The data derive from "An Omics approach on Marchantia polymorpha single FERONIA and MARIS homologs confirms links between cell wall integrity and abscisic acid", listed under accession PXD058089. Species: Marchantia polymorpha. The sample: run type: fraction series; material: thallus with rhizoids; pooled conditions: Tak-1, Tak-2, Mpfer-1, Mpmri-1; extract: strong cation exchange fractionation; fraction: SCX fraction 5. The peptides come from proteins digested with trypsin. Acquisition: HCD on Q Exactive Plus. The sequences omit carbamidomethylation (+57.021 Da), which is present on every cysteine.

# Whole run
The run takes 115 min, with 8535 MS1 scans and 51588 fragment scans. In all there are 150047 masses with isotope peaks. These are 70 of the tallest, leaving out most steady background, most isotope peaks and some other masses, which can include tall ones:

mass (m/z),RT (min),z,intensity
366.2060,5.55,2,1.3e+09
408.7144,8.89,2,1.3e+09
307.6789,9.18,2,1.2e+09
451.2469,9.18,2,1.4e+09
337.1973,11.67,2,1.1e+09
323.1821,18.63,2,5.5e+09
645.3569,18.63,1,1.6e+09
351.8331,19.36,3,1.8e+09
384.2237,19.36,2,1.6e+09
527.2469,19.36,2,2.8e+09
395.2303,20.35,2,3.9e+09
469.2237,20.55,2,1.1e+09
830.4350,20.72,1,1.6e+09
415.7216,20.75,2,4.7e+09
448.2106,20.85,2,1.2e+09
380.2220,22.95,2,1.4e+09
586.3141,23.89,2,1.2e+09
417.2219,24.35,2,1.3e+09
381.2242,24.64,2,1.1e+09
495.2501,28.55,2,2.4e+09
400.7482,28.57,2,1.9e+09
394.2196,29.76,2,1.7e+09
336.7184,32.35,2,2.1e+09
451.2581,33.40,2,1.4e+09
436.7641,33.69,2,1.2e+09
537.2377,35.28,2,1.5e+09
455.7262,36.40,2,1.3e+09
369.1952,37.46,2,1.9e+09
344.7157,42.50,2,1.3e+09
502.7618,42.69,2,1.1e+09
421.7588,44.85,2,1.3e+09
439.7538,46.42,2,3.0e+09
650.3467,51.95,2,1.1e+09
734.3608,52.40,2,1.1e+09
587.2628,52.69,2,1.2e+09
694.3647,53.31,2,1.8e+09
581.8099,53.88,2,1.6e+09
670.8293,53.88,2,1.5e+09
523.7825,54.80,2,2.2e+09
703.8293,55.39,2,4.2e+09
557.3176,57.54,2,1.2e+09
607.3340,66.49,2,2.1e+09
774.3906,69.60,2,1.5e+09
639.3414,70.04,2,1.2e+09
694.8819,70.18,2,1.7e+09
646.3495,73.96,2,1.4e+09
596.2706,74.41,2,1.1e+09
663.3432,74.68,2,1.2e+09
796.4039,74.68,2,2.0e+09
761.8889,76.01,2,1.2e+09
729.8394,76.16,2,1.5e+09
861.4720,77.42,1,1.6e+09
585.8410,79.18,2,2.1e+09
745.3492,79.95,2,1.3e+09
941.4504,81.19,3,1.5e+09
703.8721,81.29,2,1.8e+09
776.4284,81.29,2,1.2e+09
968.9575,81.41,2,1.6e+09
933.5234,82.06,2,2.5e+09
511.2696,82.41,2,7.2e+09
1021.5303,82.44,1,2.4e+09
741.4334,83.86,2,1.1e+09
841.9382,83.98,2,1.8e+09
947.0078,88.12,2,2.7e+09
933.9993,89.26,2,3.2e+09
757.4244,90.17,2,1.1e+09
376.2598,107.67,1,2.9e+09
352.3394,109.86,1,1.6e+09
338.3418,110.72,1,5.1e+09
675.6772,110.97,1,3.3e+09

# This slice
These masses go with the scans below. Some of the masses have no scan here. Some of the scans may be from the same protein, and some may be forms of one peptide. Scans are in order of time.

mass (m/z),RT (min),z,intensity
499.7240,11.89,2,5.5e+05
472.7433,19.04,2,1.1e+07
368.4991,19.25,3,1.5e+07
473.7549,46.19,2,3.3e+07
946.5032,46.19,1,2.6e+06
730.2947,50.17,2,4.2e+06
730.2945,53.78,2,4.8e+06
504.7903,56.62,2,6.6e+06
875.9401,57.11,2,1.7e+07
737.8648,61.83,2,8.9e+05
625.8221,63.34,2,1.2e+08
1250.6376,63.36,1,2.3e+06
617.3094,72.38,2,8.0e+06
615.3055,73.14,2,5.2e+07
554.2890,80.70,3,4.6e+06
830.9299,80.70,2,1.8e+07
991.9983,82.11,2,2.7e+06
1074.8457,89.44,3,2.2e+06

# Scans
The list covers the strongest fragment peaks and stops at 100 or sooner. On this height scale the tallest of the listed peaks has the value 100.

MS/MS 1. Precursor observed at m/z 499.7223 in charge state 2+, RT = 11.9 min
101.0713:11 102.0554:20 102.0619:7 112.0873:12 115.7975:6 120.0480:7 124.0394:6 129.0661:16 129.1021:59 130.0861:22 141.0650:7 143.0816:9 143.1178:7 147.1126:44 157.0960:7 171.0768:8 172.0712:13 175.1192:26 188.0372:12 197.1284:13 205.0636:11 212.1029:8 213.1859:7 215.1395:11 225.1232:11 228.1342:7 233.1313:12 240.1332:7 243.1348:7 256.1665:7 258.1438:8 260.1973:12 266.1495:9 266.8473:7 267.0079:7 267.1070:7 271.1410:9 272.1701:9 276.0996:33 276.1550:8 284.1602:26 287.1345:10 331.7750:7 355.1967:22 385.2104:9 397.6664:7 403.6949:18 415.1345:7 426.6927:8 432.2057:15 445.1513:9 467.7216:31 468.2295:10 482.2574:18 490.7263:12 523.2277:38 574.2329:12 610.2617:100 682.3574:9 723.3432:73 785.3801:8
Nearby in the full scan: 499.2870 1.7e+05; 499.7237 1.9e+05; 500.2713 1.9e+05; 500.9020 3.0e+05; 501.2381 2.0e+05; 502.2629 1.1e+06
Identified fragments: 175.1192 y1; 523.2277 y4; 610.2617 y5; 723.3432 y6; 129.0661 b2; 276.0996 b3; 426.6927 y7-H2O++; 212.1029 b3-CH4SO; 101.0713 a2; 467.7216 precursor-CH4SO++; 112.0873 imm. R-NH3
Top hit: AGM(ox)LSTCSR (medium, 70%); or another sequence or form (very low, 30%)

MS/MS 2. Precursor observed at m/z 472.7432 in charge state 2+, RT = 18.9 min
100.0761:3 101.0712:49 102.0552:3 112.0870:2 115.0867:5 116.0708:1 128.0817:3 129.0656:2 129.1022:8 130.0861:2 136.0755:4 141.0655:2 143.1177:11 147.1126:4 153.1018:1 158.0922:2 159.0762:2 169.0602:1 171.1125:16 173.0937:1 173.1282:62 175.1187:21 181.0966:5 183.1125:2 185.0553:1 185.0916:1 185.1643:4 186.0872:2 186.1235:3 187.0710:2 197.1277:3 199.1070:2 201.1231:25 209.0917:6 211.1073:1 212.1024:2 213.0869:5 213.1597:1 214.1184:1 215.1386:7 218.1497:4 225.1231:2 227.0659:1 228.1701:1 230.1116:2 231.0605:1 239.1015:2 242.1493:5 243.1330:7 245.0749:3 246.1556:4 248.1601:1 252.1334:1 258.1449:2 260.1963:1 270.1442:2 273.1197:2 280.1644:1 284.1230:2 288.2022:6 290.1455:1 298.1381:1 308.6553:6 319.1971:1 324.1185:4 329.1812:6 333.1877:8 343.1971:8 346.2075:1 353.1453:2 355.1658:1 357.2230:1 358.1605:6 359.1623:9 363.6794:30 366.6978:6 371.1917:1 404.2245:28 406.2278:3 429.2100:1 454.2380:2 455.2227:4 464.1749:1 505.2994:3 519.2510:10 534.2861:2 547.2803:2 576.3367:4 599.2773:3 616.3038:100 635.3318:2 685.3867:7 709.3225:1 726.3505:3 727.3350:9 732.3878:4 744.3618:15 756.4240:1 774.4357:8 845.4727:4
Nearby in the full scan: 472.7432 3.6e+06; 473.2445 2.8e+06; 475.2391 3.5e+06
Identified fragments: 175.1187 y1; 246.1556 y2; 333.1877 y3; 404.2245 y4; 519.2510 y5; 616.3038 y6; 308.6553 y6++; 744.3618 y7; 201.1231 b2; 329.1812 b3; 158.0922 y1-NH3; 599.2773 y6-NH3; 726.3505 y7-H2O; 727.3350 y7-NH3; 363.6794 y7-H2O++; 183.1125 b2-H2O; 173.1282 a2; 141.0655 int(AS-H2O); 159.0762 int(AS); 185.0916 int(PD-CO); 187.0710 int(DA); 212.1024 int(ASA-H2O); 213.0869 int(PD); 230.1116 int(ASA); 242.1493 int(LQ); 284.1230 int(PDA); 101.0712 imm. Q; 112.0870 imm. R-NH3
Top hit: SLQPDASAR (high, 99%)

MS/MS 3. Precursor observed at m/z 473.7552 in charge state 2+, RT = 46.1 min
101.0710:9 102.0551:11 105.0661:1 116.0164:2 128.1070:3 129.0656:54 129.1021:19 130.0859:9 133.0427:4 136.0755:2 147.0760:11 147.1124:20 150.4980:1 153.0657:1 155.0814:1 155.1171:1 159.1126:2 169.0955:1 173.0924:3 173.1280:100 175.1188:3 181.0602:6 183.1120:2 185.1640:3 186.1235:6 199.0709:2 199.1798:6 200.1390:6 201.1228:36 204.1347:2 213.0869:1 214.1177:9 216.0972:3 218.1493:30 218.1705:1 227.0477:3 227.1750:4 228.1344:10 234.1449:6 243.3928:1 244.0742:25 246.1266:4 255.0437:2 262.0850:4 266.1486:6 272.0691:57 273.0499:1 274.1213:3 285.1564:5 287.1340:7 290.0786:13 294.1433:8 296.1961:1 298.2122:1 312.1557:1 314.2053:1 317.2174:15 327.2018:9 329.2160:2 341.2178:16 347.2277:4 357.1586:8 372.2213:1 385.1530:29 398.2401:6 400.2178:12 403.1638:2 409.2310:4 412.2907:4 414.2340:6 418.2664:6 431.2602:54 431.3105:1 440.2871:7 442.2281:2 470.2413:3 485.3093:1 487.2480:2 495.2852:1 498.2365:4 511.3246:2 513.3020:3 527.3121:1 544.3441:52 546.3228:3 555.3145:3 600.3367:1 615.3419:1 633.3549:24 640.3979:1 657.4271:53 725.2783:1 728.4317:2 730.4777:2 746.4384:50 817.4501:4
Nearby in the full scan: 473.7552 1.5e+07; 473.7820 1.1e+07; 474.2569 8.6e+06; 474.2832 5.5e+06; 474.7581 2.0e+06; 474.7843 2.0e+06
Identified fragments: 147.1124 y1; 218.1493 y2; 317.2174 y3; 431.2602 y4; 544.3441 y5; 657.4271 y6; 329.2160 y6++; 817.4501 y7; 409.2310 y7++; 290.0786 b2; 403.1638 b3; 129.1021 y1-H2O; 130.0859 y1-NH3; 200.1390 y2-H2O; 201.1228 y2-NH3; 414.2340 y4-NH3; 527.3121 y5-NH3; 640.3979 y6-NH3; 272.0691 b2-H2O; 385.1530 b3-H2O; 498.2365 b4-H2O; 102.0551 a1; 262.0850 a2; 186.1235 int(NV-CO); 199.1798 int(LI-CO); 214.1177 int(NV); 227.1750 int(LI); 228.1344 int(IN); 246.1266 int(CL-CO); 274.1213 int(CL); 285.1564 int(NVA); 327.2018 int(INV); 341.2178 int(LIN); 398.2401 int(INVA); 440.2871 int(LINV); 133.0427 imm. C(cam)
Top hit: ECLINVAK (high, 99%)
Likely also present: TVISQALSK (2+), giving 234.1449 y2; 314.2053 b3; 347.2277 y3; 418.2664 y4; 546.3228 y5; 600.3367 b6; 633.3549 y6; 746.4384 y7

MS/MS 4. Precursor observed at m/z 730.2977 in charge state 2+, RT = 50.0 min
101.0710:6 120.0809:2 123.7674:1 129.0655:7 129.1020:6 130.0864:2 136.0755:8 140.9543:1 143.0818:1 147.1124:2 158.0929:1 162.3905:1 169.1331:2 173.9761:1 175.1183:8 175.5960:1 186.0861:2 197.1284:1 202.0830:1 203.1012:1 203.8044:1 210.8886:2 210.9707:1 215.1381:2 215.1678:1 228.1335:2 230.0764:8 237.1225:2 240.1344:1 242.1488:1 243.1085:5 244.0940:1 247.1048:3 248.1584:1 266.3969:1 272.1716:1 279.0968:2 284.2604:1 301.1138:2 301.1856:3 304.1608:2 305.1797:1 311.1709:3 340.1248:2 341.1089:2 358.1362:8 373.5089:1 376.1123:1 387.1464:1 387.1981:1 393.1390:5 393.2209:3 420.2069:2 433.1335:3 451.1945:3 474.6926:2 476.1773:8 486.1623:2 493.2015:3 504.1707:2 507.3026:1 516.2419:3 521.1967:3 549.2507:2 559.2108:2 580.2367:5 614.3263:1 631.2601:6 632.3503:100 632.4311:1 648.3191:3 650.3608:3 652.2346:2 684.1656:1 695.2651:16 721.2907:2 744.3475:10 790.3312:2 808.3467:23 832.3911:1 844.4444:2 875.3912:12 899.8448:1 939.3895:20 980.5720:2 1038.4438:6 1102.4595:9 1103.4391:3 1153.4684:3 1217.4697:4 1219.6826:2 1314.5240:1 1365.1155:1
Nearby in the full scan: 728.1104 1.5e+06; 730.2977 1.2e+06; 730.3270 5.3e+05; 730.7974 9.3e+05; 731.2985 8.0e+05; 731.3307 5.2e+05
Identified fragments: 175.1183 y1; 304.1608 y2; 451.1945 y3; 580.2367 y4; 695.2651 y5; 808.3467 y6; 939.3895 y7; 1102.4595 y8; 1217.4697 y9; 129.0655 b2; 243.1085 b3; 358.1362 b4; 521.1967 b5; 652.2346 b6; 158.0929 y1-NH3; 387.1981 y3-CH4SO; 516.2419 y4-CH4SO; 744.3475 y6-CH4SO; 790.3312 y6-H2O; 875.3912 y7-CH4SO; 340.1248 b4-H2O; 341.1089 b4-NH3; 504.1707 b5-NH3; 101.0710 a2; 493.2015 a5; 721.2907 precursor-H2O++; 301.1138 int(AND); 393.1390 int(NDY); 136.0755 imm. Y
Top hit: GANDYMLDEM(ox)ER (high, 99%)

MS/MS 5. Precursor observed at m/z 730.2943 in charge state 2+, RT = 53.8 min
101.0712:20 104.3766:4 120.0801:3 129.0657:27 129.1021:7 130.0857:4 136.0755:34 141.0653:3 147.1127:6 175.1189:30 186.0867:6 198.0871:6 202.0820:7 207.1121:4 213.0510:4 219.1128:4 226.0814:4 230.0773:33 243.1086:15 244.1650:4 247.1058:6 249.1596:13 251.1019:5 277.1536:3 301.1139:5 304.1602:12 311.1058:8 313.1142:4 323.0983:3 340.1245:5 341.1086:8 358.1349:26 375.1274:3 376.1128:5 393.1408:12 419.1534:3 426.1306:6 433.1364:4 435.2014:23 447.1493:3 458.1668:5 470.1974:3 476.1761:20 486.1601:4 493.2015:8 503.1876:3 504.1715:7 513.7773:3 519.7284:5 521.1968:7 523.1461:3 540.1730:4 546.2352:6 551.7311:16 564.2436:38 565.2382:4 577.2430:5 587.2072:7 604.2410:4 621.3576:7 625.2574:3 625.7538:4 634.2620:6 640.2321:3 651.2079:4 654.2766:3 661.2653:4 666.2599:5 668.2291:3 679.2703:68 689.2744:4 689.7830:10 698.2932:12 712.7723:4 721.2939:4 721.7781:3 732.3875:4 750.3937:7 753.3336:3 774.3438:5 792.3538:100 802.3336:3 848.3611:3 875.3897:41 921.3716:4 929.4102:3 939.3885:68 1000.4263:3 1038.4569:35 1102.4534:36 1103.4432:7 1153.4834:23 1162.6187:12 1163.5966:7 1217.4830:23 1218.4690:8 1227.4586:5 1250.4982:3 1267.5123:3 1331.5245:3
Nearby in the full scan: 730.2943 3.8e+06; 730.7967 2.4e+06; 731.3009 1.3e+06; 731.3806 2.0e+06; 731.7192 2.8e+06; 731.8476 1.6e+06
Same precursor as scan 4, but 4 min later. A modification may sit on another residue here, which would move the fragments between the two sites. The peaks in common include that scan's b3, b4, b5, y1, y2, y7, y8 and y9.
Identified fragments: 175.1189 y1; 304.1602 y2; 435.2014 y3; 564.2436 y4; 679.2703 y5; 792.3538 y6; 939.3885 y7; 470.1974 y7++; 1102.4534 y8; 551.7311 y8++; 1217.4830 y9; 1331.5245 y10; 666.2599 y10++; 129.0657 b2; 243.1086 b3; 358.1349 b4; 521.1968 b5; 668.2291 b6; 546.2352 y4-H2O; 661.2653 y5-H2O; 774.3438 y6-H2O; 875.3897 y7-CH4SO; 921.3716 y7-H2O; 1038.4569 y8-CH4SO; 519.7284 y8-CH4SO++; 1153.4834 y9-CH4SO; 634.2620 y10-CH4SO++; 226.0814 b3-NH3; 340.1245 b4-H2O; 341.1086 b4-NH3; 503.1876 b5-H2O; 504.1715 b5-NH3; 651.2079 b6-NH3; 101.0712 a2; 493.2015 a5; 698.2932 precursor-CH4SO++; 721.2939 precursor-H2O++; 721.7781 precursor-NH3++; 186.0867 int(AN); 202.0820 int(ND-CO); 230.0773 int(ND); 301.1139 int(AND); 311.1058 int(YM(ox)); 393.1408 int(NDY); 426.1306 int(DYM(ox)); 540.1730 int(NDYM(ox)); 136.0755 imm. Y
Top hit: GANDYM(ox)LDEMER (high, 99%)

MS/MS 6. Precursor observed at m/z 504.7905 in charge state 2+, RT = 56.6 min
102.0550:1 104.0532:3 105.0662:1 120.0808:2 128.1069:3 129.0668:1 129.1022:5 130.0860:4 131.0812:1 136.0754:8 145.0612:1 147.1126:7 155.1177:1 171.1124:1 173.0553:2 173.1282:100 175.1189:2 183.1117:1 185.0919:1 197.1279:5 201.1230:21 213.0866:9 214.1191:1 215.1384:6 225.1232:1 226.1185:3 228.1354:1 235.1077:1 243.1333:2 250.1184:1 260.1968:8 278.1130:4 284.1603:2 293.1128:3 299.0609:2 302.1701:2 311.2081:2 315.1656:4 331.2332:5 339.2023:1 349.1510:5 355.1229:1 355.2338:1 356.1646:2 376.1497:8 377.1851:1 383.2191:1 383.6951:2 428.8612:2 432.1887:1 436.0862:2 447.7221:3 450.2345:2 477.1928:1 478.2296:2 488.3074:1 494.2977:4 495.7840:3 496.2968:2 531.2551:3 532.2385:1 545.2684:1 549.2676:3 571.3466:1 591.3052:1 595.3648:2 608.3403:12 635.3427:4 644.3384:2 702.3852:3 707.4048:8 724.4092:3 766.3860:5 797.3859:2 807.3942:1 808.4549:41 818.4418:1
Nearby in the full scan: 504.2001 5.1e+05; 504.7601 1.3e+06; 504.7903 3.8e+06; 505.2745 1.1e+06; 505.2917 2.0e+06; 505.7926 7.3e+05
Identified fragments: 147.1126 y1; 260.1968 y2; 331.2332 y3; 494.2977 y4; 608.3403 y5; 707.4048 y6; 808.4549 y7; 201.1230 b2; 302.1701 b3; 129.1022 y1-H2O; 130.0860 y1-NH3; 183.1117 b2-H2O; 284.1603 b3-H2O; 173.1282 a2; 495.7840 precursor-H2O++; 197.1279 int(IT-H2O); 214.1191 int(VN); 215.1384 int(IT); 235.1077 int(YA); 250.1184 int(NY-CO); 278.1130 int(NY); 315.1656 int(TVN); 349.1510 int(NYA); 478.2296 int(TVNY); 136.0754 imm. Y
Top hit: SITVNYALK (high, 99%)

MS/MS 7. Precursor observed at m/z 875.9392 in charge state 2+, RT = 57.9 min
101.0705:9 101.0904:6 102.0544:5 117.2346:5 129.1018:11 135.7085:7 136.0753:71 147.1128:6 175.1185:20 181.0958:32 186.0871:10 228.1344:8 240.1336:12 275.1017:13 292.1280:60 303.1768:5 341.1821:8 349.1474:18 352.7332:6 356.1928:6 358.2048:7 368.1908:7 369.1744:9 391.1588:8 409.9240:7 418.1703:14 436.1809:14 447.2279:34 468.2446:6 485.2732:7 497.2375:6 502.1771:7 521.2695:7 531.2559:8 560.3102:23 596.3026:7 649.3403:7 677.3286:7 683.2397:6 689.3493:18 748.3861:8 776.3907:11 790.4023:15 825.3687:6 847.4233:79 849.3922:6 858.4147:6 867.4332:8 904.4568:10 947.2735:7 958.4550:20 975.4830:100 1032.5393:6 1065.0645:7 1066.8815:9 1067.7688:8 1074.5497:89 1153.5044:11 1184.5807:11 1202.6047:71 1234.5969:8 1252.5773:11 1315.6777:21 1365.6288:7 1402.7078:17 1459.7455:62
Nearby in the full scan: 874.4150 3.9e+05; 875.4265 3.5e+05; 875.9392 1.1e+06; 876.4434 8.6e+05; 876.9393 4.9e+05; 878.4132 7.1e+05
Identified fragments: 175.1185 y1; 303.1768 y3; 447.2279 y5; 560.3102 y6; 689.3493 y7; 790.4023 y8; 847.4233 y9; 975.4830 y10; 1074.5497 y11; 1202.6047 y12; 1315.6777 y13; 1402.7078 y14; 1459.7455 y15; 292.1280 b2; 349.1474 b3; 436.1809 b4; 677.3286 b6; 776.3907 b7; 904.4568 b8; 958.4550 y10-NH3; 649.3403 y13-H2O++; 275.1017 b2-NH3; 418.1703 b4-H2O; 531.2559 b5-H2O; 186.0871 int(QG); 228.1344 int(QV); 356.1928 int(QVQ); 101.0705 imm. Q; 102.0544 imm. E; 136.0753 imm. Y
Top hit: YQGSLQVQGTEIGSGAR (high, 99%)

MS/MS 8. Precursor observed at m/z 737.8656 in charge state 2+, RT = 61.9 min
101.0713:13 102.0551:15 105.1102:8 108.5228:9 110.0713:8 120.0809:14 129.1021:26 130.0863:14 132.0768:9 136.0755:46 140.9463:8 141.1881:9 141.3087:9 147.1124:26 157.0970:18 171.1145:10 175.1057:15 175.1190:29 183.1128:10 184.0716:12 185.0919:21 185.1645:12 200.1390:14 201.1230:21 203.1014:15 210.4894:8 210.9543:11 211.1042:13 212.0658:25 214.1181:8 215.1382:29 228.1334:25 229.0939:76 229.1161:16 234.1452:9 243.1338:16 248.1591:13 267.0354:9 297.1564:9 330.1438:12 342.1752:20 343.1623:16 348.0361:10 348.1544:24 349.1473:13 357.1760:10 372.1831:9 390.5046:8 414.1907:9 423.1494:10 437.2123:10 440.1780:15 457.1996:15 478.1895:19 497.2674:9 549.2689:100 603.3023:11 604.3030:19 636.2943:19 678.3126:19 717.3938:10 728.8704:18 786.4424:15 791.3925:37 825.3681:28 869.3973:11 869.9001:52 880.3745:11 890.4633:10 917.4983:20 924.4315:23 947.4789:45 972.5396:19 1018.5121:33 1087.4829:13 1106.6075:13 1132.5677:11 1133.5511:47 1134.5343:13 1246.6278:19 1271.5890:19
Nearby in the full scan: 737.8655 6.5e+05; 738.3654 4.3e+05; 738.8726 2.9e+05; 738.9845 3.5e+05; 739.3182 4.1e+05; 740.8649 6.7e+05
Identified fragments: 147.1124 y1; 234.1452 y2; 549.2689 y5; 678.3126 y6; 791.3925 y7; 890.4633 y8; 947.4789 y9; 1018.5121 y10; 1133.5511 y11; 1246.6278 y12; 229.0939 b2; 342.1752 b3; 457.1996 b4; 129.1021 y1-H2O; 130.0863 y1-NH3; 348.1544 y3-NH3; 212.0658 b2-NH3; 440.1780 b4-NH3; 728.8704 precursor-H2O++; 357.1760 int(LDAG); 102.0551 imm. E
Top hit: NNLDAGVIEPSMSK (high, 99%)
Likely also present: AGVDNTSLLQATER (2+), giving 175.1190 y1; 228.1334 b3; 343.1623 b4; 604.3030 y5; 917.4983 y8

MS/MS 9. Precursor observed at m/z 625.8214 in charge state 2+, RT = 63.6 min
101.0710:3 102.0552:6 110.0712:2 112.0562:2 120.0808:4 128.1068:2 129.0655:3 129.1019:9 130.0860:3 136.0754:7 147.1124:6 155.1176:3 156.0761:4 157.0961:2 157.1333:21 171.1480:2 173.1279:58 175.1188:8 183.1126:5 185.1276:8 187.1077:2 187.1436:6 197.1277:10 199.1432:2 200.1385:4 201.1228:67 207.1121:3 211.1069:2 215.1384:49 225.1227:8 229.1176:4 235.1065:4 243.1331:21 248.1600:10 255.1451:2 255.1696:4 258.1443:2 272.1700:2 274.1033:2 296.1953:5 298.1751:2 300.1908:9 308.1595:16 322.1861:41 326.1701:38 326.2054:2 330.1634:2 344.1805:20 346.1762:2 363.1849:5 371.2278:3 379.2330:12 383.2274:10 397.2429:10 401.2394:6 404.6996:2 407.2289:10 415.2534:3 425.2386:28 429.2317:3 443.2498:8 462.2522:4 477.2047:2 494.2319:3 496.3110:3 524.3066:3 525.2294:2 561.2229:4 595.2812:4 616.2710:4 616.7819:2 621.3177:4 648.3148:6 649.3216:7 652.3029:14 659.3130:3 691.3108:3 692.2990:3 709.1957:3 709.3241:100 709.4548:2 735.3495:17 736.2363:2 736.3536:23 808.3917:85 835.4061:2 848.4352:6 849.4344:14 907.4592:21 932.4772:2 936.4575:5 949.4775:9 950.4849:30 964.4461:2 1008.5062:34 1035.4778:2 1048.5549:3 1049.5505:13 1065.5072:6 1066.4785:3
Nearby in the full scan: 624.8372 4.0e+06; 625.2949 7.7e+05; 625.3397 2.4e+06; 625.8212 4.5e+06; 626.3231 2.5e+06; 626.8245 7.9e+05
Identified fragments: 175.1188 y1; 322.1861 y2; 494.2319 y4; 595.2812 y5; 652.3029 y6; 709.3241 y7; 808.3917 y8; 404.6996 y8++; 907.4592 y9; 1008.5062 y10; 243.1331 b2; 344.1805 b3; 443.2498 b4; 477.2047 y4-NH3; 691.3108 y7-H2O; 692.2990 y7-NH3; 225.1227 b2-H2O; 326.1701 b3-H2O; 425.2386 b4-H2O; 524.3066 b5-H2O; 102.0552 a1; 215.1384 a2; 415.2534 a4; 129.1019 int(VG-CO); 157.0961 int(VG); 171.1480 int(VV-CO); 173.1279 int(TV-CO); 183.1126 int(TV-H2O); 199.1432 int(VV); 201.1228 int(TV); 274.1033 int(TGD); 300.1908 int(TVV); 120.0808 imm. F
Top hit: EITVVGGTGDFR (high, 99%)

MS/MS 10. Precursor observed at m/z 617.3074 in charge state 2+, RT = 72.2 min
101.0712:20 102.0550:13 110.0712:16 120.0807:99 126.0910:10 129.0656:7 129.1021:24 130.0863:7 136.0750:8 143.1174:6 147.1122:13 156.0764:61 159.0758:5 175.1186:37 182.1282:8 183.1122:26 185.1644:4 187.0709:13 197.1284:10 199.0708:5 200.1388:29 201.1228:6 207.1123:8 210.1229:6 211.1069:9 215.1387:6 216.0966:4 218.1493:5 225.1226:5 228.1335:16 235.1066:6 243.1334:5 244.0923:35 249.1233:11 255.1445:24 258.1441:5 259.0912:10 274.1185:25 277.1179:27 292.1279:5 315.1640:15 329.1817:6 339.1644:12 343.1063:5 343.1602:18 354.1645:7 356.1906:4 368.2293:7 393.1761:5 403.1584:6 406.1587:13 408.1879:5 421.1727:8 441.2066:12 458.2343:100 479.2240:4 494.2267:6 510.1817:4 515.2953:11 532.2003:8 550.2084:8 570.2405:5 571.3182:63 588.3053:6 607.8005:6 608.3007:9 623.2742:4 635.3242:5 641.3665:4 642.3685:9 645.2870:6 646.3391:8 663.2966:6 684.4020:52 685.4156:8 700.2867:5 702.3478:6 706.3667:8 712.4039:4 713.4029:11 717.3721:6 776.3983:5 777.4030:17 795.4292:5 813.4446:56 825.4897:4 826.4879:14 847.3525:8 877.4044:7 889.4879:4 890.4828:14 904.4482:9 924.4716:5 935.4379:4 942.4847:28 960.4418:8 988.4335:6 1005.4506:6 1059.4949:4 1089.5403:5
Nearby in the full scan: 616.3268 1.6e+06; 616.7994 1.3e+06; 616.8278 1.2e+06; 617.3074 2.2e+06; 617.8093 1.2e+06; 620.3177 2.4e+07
Identified fragments: 175.1186 y1; 458.2343 y4; 571.3182 y5; 684.4020 y6; 813.4446 y7; 942.4847 y8; 292.1279 b3; 421.1727 b4; 550.2084 b5; 663.2966 b6; 1059.4949 b10; 441.2066 y4-NH3; 795.4292 y7-H2O; 924.4716 y8-H2O; 274.1185 b3-H2O; 403.1584 b4-H2O; 532.2003 b5-H2O; 645.2870 b6-H2O; 393.1761 a4; 608.3007 precursor-H2O++; 159.0758 int(AD-CO); 187.0709 int(AD); 207.1123 int(SF-CO); 215.1387 int(EI-CO); 225.1226 int(EI-H2O); 235.1066 int(SF); 243.1334 int(EI); 249.1233 int(FE-CO); 259.0912 int(EE); 277.1179 int(FE); 406.1587 int(FEE); 102.0550 imm. E; 120.0807 imm. F
Top hit: GSFEEILPADR (high, 99%)

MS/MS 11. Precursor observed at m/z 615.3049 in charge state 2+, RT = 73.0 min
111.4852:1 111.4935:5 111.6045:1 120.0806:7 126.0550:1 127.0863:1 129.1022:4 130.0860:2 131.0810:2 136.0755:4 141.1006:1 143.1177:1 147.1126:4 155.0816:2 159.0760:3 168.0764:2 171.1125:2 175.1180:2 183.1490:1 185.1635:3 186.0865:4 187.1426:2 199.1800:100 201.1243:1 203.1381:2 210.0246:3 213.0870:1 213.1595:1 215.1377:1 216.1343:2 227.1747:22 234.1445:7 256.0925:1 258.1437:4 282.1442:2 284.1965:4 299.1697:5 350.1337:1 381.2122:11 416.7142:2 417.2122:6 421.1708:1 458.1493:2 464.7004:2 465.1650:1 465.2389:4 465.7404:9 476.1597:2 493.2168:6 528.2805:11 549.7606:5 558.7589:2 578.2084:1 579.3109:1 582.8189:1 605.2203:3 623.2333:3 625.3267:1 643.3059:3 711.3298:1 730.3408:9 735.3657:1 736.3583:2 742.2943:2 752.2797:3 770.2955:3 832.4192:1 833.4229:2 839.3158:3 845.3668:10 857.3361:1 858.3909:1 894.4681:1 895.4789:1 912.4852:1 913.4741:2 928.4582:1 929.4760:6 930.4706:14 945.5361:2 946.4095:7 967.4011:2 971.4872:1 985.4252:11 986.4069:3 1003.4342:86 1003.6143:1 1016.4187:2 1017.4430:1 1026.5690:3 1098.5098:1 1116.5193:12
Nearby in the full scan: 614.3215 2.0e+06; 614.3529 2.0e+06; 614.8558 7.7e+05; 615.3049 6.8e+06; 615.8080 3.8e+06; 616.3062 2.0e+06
Identified fragments: 147.1126 y1; 234.1445 y2; 381.2122 y3; 528.2805 y4; 643.3059 y5; 730.3408 y6; 845.3668 y7; 946.4095 y8; 1003.4342 y9; 1116.5193 y10; 558.7589 y10++; 227.1747 b2; 284.1965 b3; 129.1022 y1-H2O; 130.0860 y1-NH3; 216.1343 y2-H2O; 464.7004 y8-H2O++; 985.4252 y9-H2O; 986.4069 y9-NH3; 493.2168 y9-H2O++; 1098.5098 y10-H2O; 549.7606 y10-H2O++; 199.1800 a2; 131.0810 int(GT-CO); 143.1177 int(IG-CO); 159.0760 int(GT); 171.1125 int(IG); 350.1337 int(SDF); 120.0806 imm. F
Top hit: IIGTDSDFFSK (high, 99%)

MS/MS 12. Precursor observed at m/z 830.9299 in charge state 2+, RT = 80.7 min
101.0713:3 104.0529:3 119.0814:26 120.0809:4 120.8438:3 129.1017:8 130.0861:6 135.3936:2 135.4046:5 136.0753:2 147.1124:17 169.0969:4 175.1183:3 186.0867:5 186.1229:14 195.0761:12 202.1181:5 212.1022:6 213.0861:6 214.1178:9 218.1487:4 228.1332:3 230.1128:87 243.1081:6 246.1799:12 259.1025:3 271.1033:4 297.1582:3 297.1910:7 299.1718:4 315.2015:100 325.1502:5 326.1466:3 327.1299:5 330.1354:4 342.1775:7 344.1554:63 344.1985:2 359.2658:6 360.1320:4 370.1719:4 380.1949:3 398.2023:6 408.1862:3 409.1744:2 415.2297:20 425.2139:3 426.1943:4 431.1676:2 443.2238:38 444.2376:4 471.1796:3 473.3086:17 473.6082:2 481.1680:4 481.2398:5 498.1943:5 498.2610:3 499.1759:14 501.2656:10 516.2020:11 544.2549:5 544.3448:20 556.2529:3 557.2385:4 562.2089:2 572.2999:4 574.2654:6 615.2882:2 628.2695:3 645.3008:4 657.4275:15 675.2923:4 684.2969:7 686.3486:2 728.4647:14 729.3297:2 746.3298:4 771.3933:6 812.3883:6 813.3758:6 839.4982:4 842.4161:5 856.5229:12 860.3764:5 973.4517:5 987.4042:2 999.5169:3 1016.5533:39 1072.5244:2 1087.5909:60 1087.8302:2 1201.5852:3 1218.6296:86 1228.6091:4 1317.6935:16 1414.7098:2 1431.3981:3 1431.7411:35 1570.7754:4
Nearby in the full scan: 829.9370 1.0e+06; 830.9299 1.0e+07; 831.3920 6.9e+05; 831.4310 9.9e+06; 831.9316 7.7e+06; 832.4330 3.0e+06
Identified fragments: 147.1124 y1; 246.1799 y2; 359.2658 y3; 473.3086 y4; 544.3448 y5; 657.4275 y6; 728.4647 y7; 856.5229 y8; 1016.5533 y9; 1087.5909 y10; 1218.6296 y11; 1317.6935 y12; 1431.7411 y13; 230.1128 b2; 344.1554 b3; 443.2238 b4; 574.2654 b5; 645.3008 b6; 129.1017 y1-H2O; 130.0861 y1-NH3; 839.4982 y8-NH3; 1414.7098 y13-NH3; 212.1022 b2-H2O; 213.0861 b2-NH3; 326.1466 b3-H2O; 327.1299 b3-NH3; 425.2139 b4-H2O; 426.1943 b4-NH3; 556.2529 b5-H2O; 557.2385 b5-NH3; 628.2695 b6-NH3; 987.4042 b9-NH3; 202.1181 a2; 415.2297 a4; 186.0867 int(AN); 186.1229 int(NV-CO); 214.1178 int(NV); 228.1332 int(NI); 243.1081 int(QN); 299.1718 int(LAN); 342.1775 int(QNV); 360.1320 int(ACQ); 431.1676 int(ACQA); 101.0713 imm. Q; 104.0529 imm. M
Top hit: TQNVMACQALANIVK (high, 99%)

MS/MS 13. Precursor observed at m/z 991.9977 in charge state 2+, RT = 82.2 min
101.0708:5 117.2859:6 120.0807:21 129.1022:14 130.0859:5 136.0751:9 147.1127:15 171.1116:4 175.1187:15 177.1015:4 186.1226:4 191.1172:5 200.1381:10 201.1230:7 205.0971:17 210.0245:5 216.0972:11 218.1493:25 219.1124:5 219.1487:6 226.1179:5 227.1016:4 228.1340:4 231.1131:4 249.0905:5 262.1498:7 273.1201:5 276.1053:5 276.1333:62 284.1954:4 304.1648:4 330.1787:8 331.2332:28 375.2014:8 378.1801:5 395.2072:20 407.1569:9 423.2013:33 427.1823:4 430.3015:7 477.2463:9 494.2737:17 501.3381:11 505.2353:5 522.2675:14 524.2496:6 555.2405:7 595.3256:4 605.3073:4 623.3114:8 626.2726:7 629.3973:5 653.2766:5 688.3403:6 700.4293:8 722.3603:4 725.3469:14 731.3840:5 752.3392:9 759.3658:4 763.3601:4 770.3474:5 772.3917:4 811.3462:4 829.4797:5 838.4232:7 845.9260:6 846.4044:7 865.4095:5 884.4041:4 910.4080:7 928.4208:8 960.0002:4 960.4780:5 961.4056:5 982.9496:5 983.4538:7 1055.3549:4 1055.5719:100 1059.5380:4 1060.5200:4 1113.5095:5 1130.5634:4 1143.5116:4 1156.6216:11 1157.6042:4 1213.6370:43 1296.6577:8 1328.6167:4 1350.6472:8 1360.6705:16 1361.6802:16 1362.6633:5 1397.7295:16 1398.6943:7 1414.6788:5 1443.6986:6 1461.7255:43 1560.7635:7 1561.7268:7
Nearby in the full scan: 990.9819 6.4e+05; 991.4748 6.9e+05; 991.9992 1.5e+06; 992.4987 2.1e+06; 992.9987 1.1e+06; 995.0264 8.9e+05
Identified fragments: 147.1127 y1; 218.1493 y2; 331.2332 y3; 430.3015 y4; 501.3381 y5; 629.3973 y6; 700.4293 y7; 829.4797 y8; 1055.5719 y10; 1156.6216 y11; 1213.6370 y12; 1360.6705 y13; 1461.7255 y14; 205.0971 b2; 276.1333 b3; 423.2013 b4; 522.2675 b5; 623.3114 b6; 770.3474 b7; 928.4208 b9; 129.1022 y1-H2O; 130.0859 y1-NH3; 200.1381 y2-H2O; 201.1230 y2-NH3; 1397.7295 y14-CH4SO; 1443.6986 y14-H2O; 722.3603 y14-H2O++; 772.3917 y15-NH3++; 845.9260 y16-NH3++; 605.3073 b6-H2O; 752.3392 b7-H2O; 910.4080 b9-H2O; 177.1015 a2; 395.2072 a4; 494.2737 a5; 595.3256 a6; 960.0002 precursor-CH4SO++; 171.1116 int(AV); 191.1172 int(FA-CO); 219.1124 int(FA); 227.1016 int(PE); 249.0905 int(TM(ox)); 284.1954 int(AVI); 407.1569 int(TM(ox)GT); 427.1823 int(PEEA); 555.2405 int(PEEAQ); 626.2726 int(PEEAQA); 101.0708 imm. Q; 120.0807 imm. F; 1361.6802 y13 M+1
Top hit: GFAFVTM(ox)GTPEEAQAVIAK (high, 99%)

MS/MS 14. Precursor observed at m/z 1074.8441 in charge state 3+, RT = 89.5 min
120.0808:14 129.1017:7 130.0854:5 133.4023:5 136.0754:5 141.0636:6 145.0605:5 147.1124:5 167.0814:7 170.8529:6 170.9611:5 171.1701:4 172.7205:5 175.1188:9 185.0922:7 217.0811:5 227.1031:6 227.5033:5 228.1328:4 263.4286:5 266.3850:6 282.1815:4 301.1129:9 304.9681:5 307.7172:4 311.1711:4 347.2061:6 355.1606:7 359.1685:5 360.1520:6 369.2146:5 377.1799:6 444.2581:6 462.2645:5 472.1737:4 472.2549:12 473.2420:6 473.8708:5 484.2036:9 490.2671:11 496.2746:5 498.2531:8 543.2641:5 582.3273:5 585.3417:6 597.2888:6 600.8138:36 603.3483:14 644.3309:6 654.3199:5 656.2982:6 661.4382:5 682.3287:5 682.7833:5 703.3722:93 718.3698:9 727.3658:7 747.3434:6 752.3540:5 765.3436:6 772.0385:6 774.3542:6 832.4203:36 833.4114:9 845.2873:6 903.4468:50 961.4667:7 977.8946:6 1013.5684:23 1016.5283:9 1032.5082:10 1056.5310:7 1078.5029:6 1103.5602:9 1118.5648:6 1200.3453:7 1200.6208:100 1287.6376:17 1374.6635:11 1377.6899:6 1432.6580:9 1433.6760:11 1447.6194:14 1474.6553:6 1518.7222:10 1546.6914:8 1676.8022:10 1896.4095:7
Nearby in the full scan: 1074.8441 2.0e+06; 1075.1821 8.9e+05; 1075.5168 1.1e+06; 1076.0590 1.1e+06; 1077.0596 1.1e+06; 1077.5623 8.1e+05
Identified fragments: 175.1188 y1; 347.2061 y3; 703.3722 y7; 832.4203 y8; 903.4468 y9; 1016.5283 y10; 1103.5602 y11; 1200.6208 y12; 600.8138 y12++; 1287.6376 y13; 644.3309 y13++; 1374.6635 y14; 1518.7222 y16; 1676.8022 y18; 377.1799 b4; 490.2671 b5; 603.3483 b6; 718.3698 b7; 1032.5082 b9; 1546.6914 b14; 359.1685 b4-H2O; 472.2549 b5-H2O; 585.3417 b6-H2O; 145.0605 int(SG); 167.0814 int(SP-H2O); 185.0922 int(SP); 227.1031 int(EP); 301.1129 int(QDG); 369.2146 int(PSLA); 498.2531 int(PSLAE); 120.0808 imm. F
Top hit: AGFTLLDWQDGQDVASGSSSPSLAEPSATATR (high, 99%)

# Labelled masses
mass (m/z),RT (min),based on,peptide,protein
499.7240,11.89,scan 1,AGM(ox)LSTCSR (uncertain),"Caltractin (A0A176WPY9), if the peptide is right"
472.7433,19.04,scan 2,SLQPDASAR,RRM domain-containing protein (A0A176VWD4)
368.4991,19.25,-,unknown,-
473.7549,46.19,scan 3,ECLINVAK,T-complex protein 1 subunit alpha (A0AAF6BV28)
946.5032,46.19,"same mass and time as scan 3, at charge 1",ECLINVAK,T-complex protein 1 subunit alpha (A0AAF6BV28)
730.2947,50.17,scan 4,GANDYMLDEM(ox)ER,T-complex protein 1 subunit alpha (A0AAF6BV28)
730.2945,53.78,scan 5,GANDYM(ox)LDEMER,T-complex protein 1 subunit alpha (A0AAF6BV28)
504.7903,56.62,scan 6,SITVNYALK,RRM domain-containing protein (A0A176VWD4)
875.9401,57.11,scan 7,YQGSLQVQGTEIGSGAR,Dirigent protein (A0A176VMS5)
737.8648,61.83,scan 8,NNLDAGVIEPSMSK,T-complex protein 1 subunit alpha (A0AAF6BV28)
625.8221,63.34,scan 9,EITVVGGTGDFR,Dirigent protein (A0A176VMS5)
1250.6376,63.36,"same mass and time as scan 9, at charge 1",EITVVGGTGDFR,Dirigent protein (A0A176VMS5)
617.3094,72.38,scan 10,GSFEEILPADR,RRM domain-containing protein (A0A176VWD4)
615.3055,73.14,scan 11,IIGTDSDFFSK,T-complex protein 1 subunit alpha (A0AAF6BV28)
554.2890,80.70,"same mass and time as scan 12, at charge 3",TQNVMACQALANIVK,T-complex protein 1 subunit alpha (A0AAF6BV28)
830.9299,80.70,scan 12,TQNVMACQALANIVK,T-complex protein 1 subunit alpha (A0AAF6BV28)
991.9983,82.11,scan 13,GFAFVTM(ox)GTPEEAQAVIAK,RRM domain-containing protein (A0A176VWD4)
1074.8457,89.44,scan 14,AGFTLLDWQDGQDVASGSSSPSLAEPSATATR,Caltractin (A0A176WPY9)

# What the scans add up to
- Scans 2, 6, 10 and 13: 4 peptides of RRM domain-containing protein (AXG93_2016s1180, A0A176VWD4). These scans cover residues 170-180, 259-277 and 287-304 of its 399 residues.
- Scans 3, 4, 5, 8, 11 and 12: 5 peptides of T-complex protein 1 subunit alpha (Mp_7g01530, A0AAF6BV28). These scans cover residues 20-34, 147-154, 161-171, 380-391 and 498-511 of its 544 residues.
- Scans 7 and 9: 2 peptides of Dirigent protein (AXG93_412s1390, A0A176VMS5). These scans cover residues 113-141 of its 246 residues.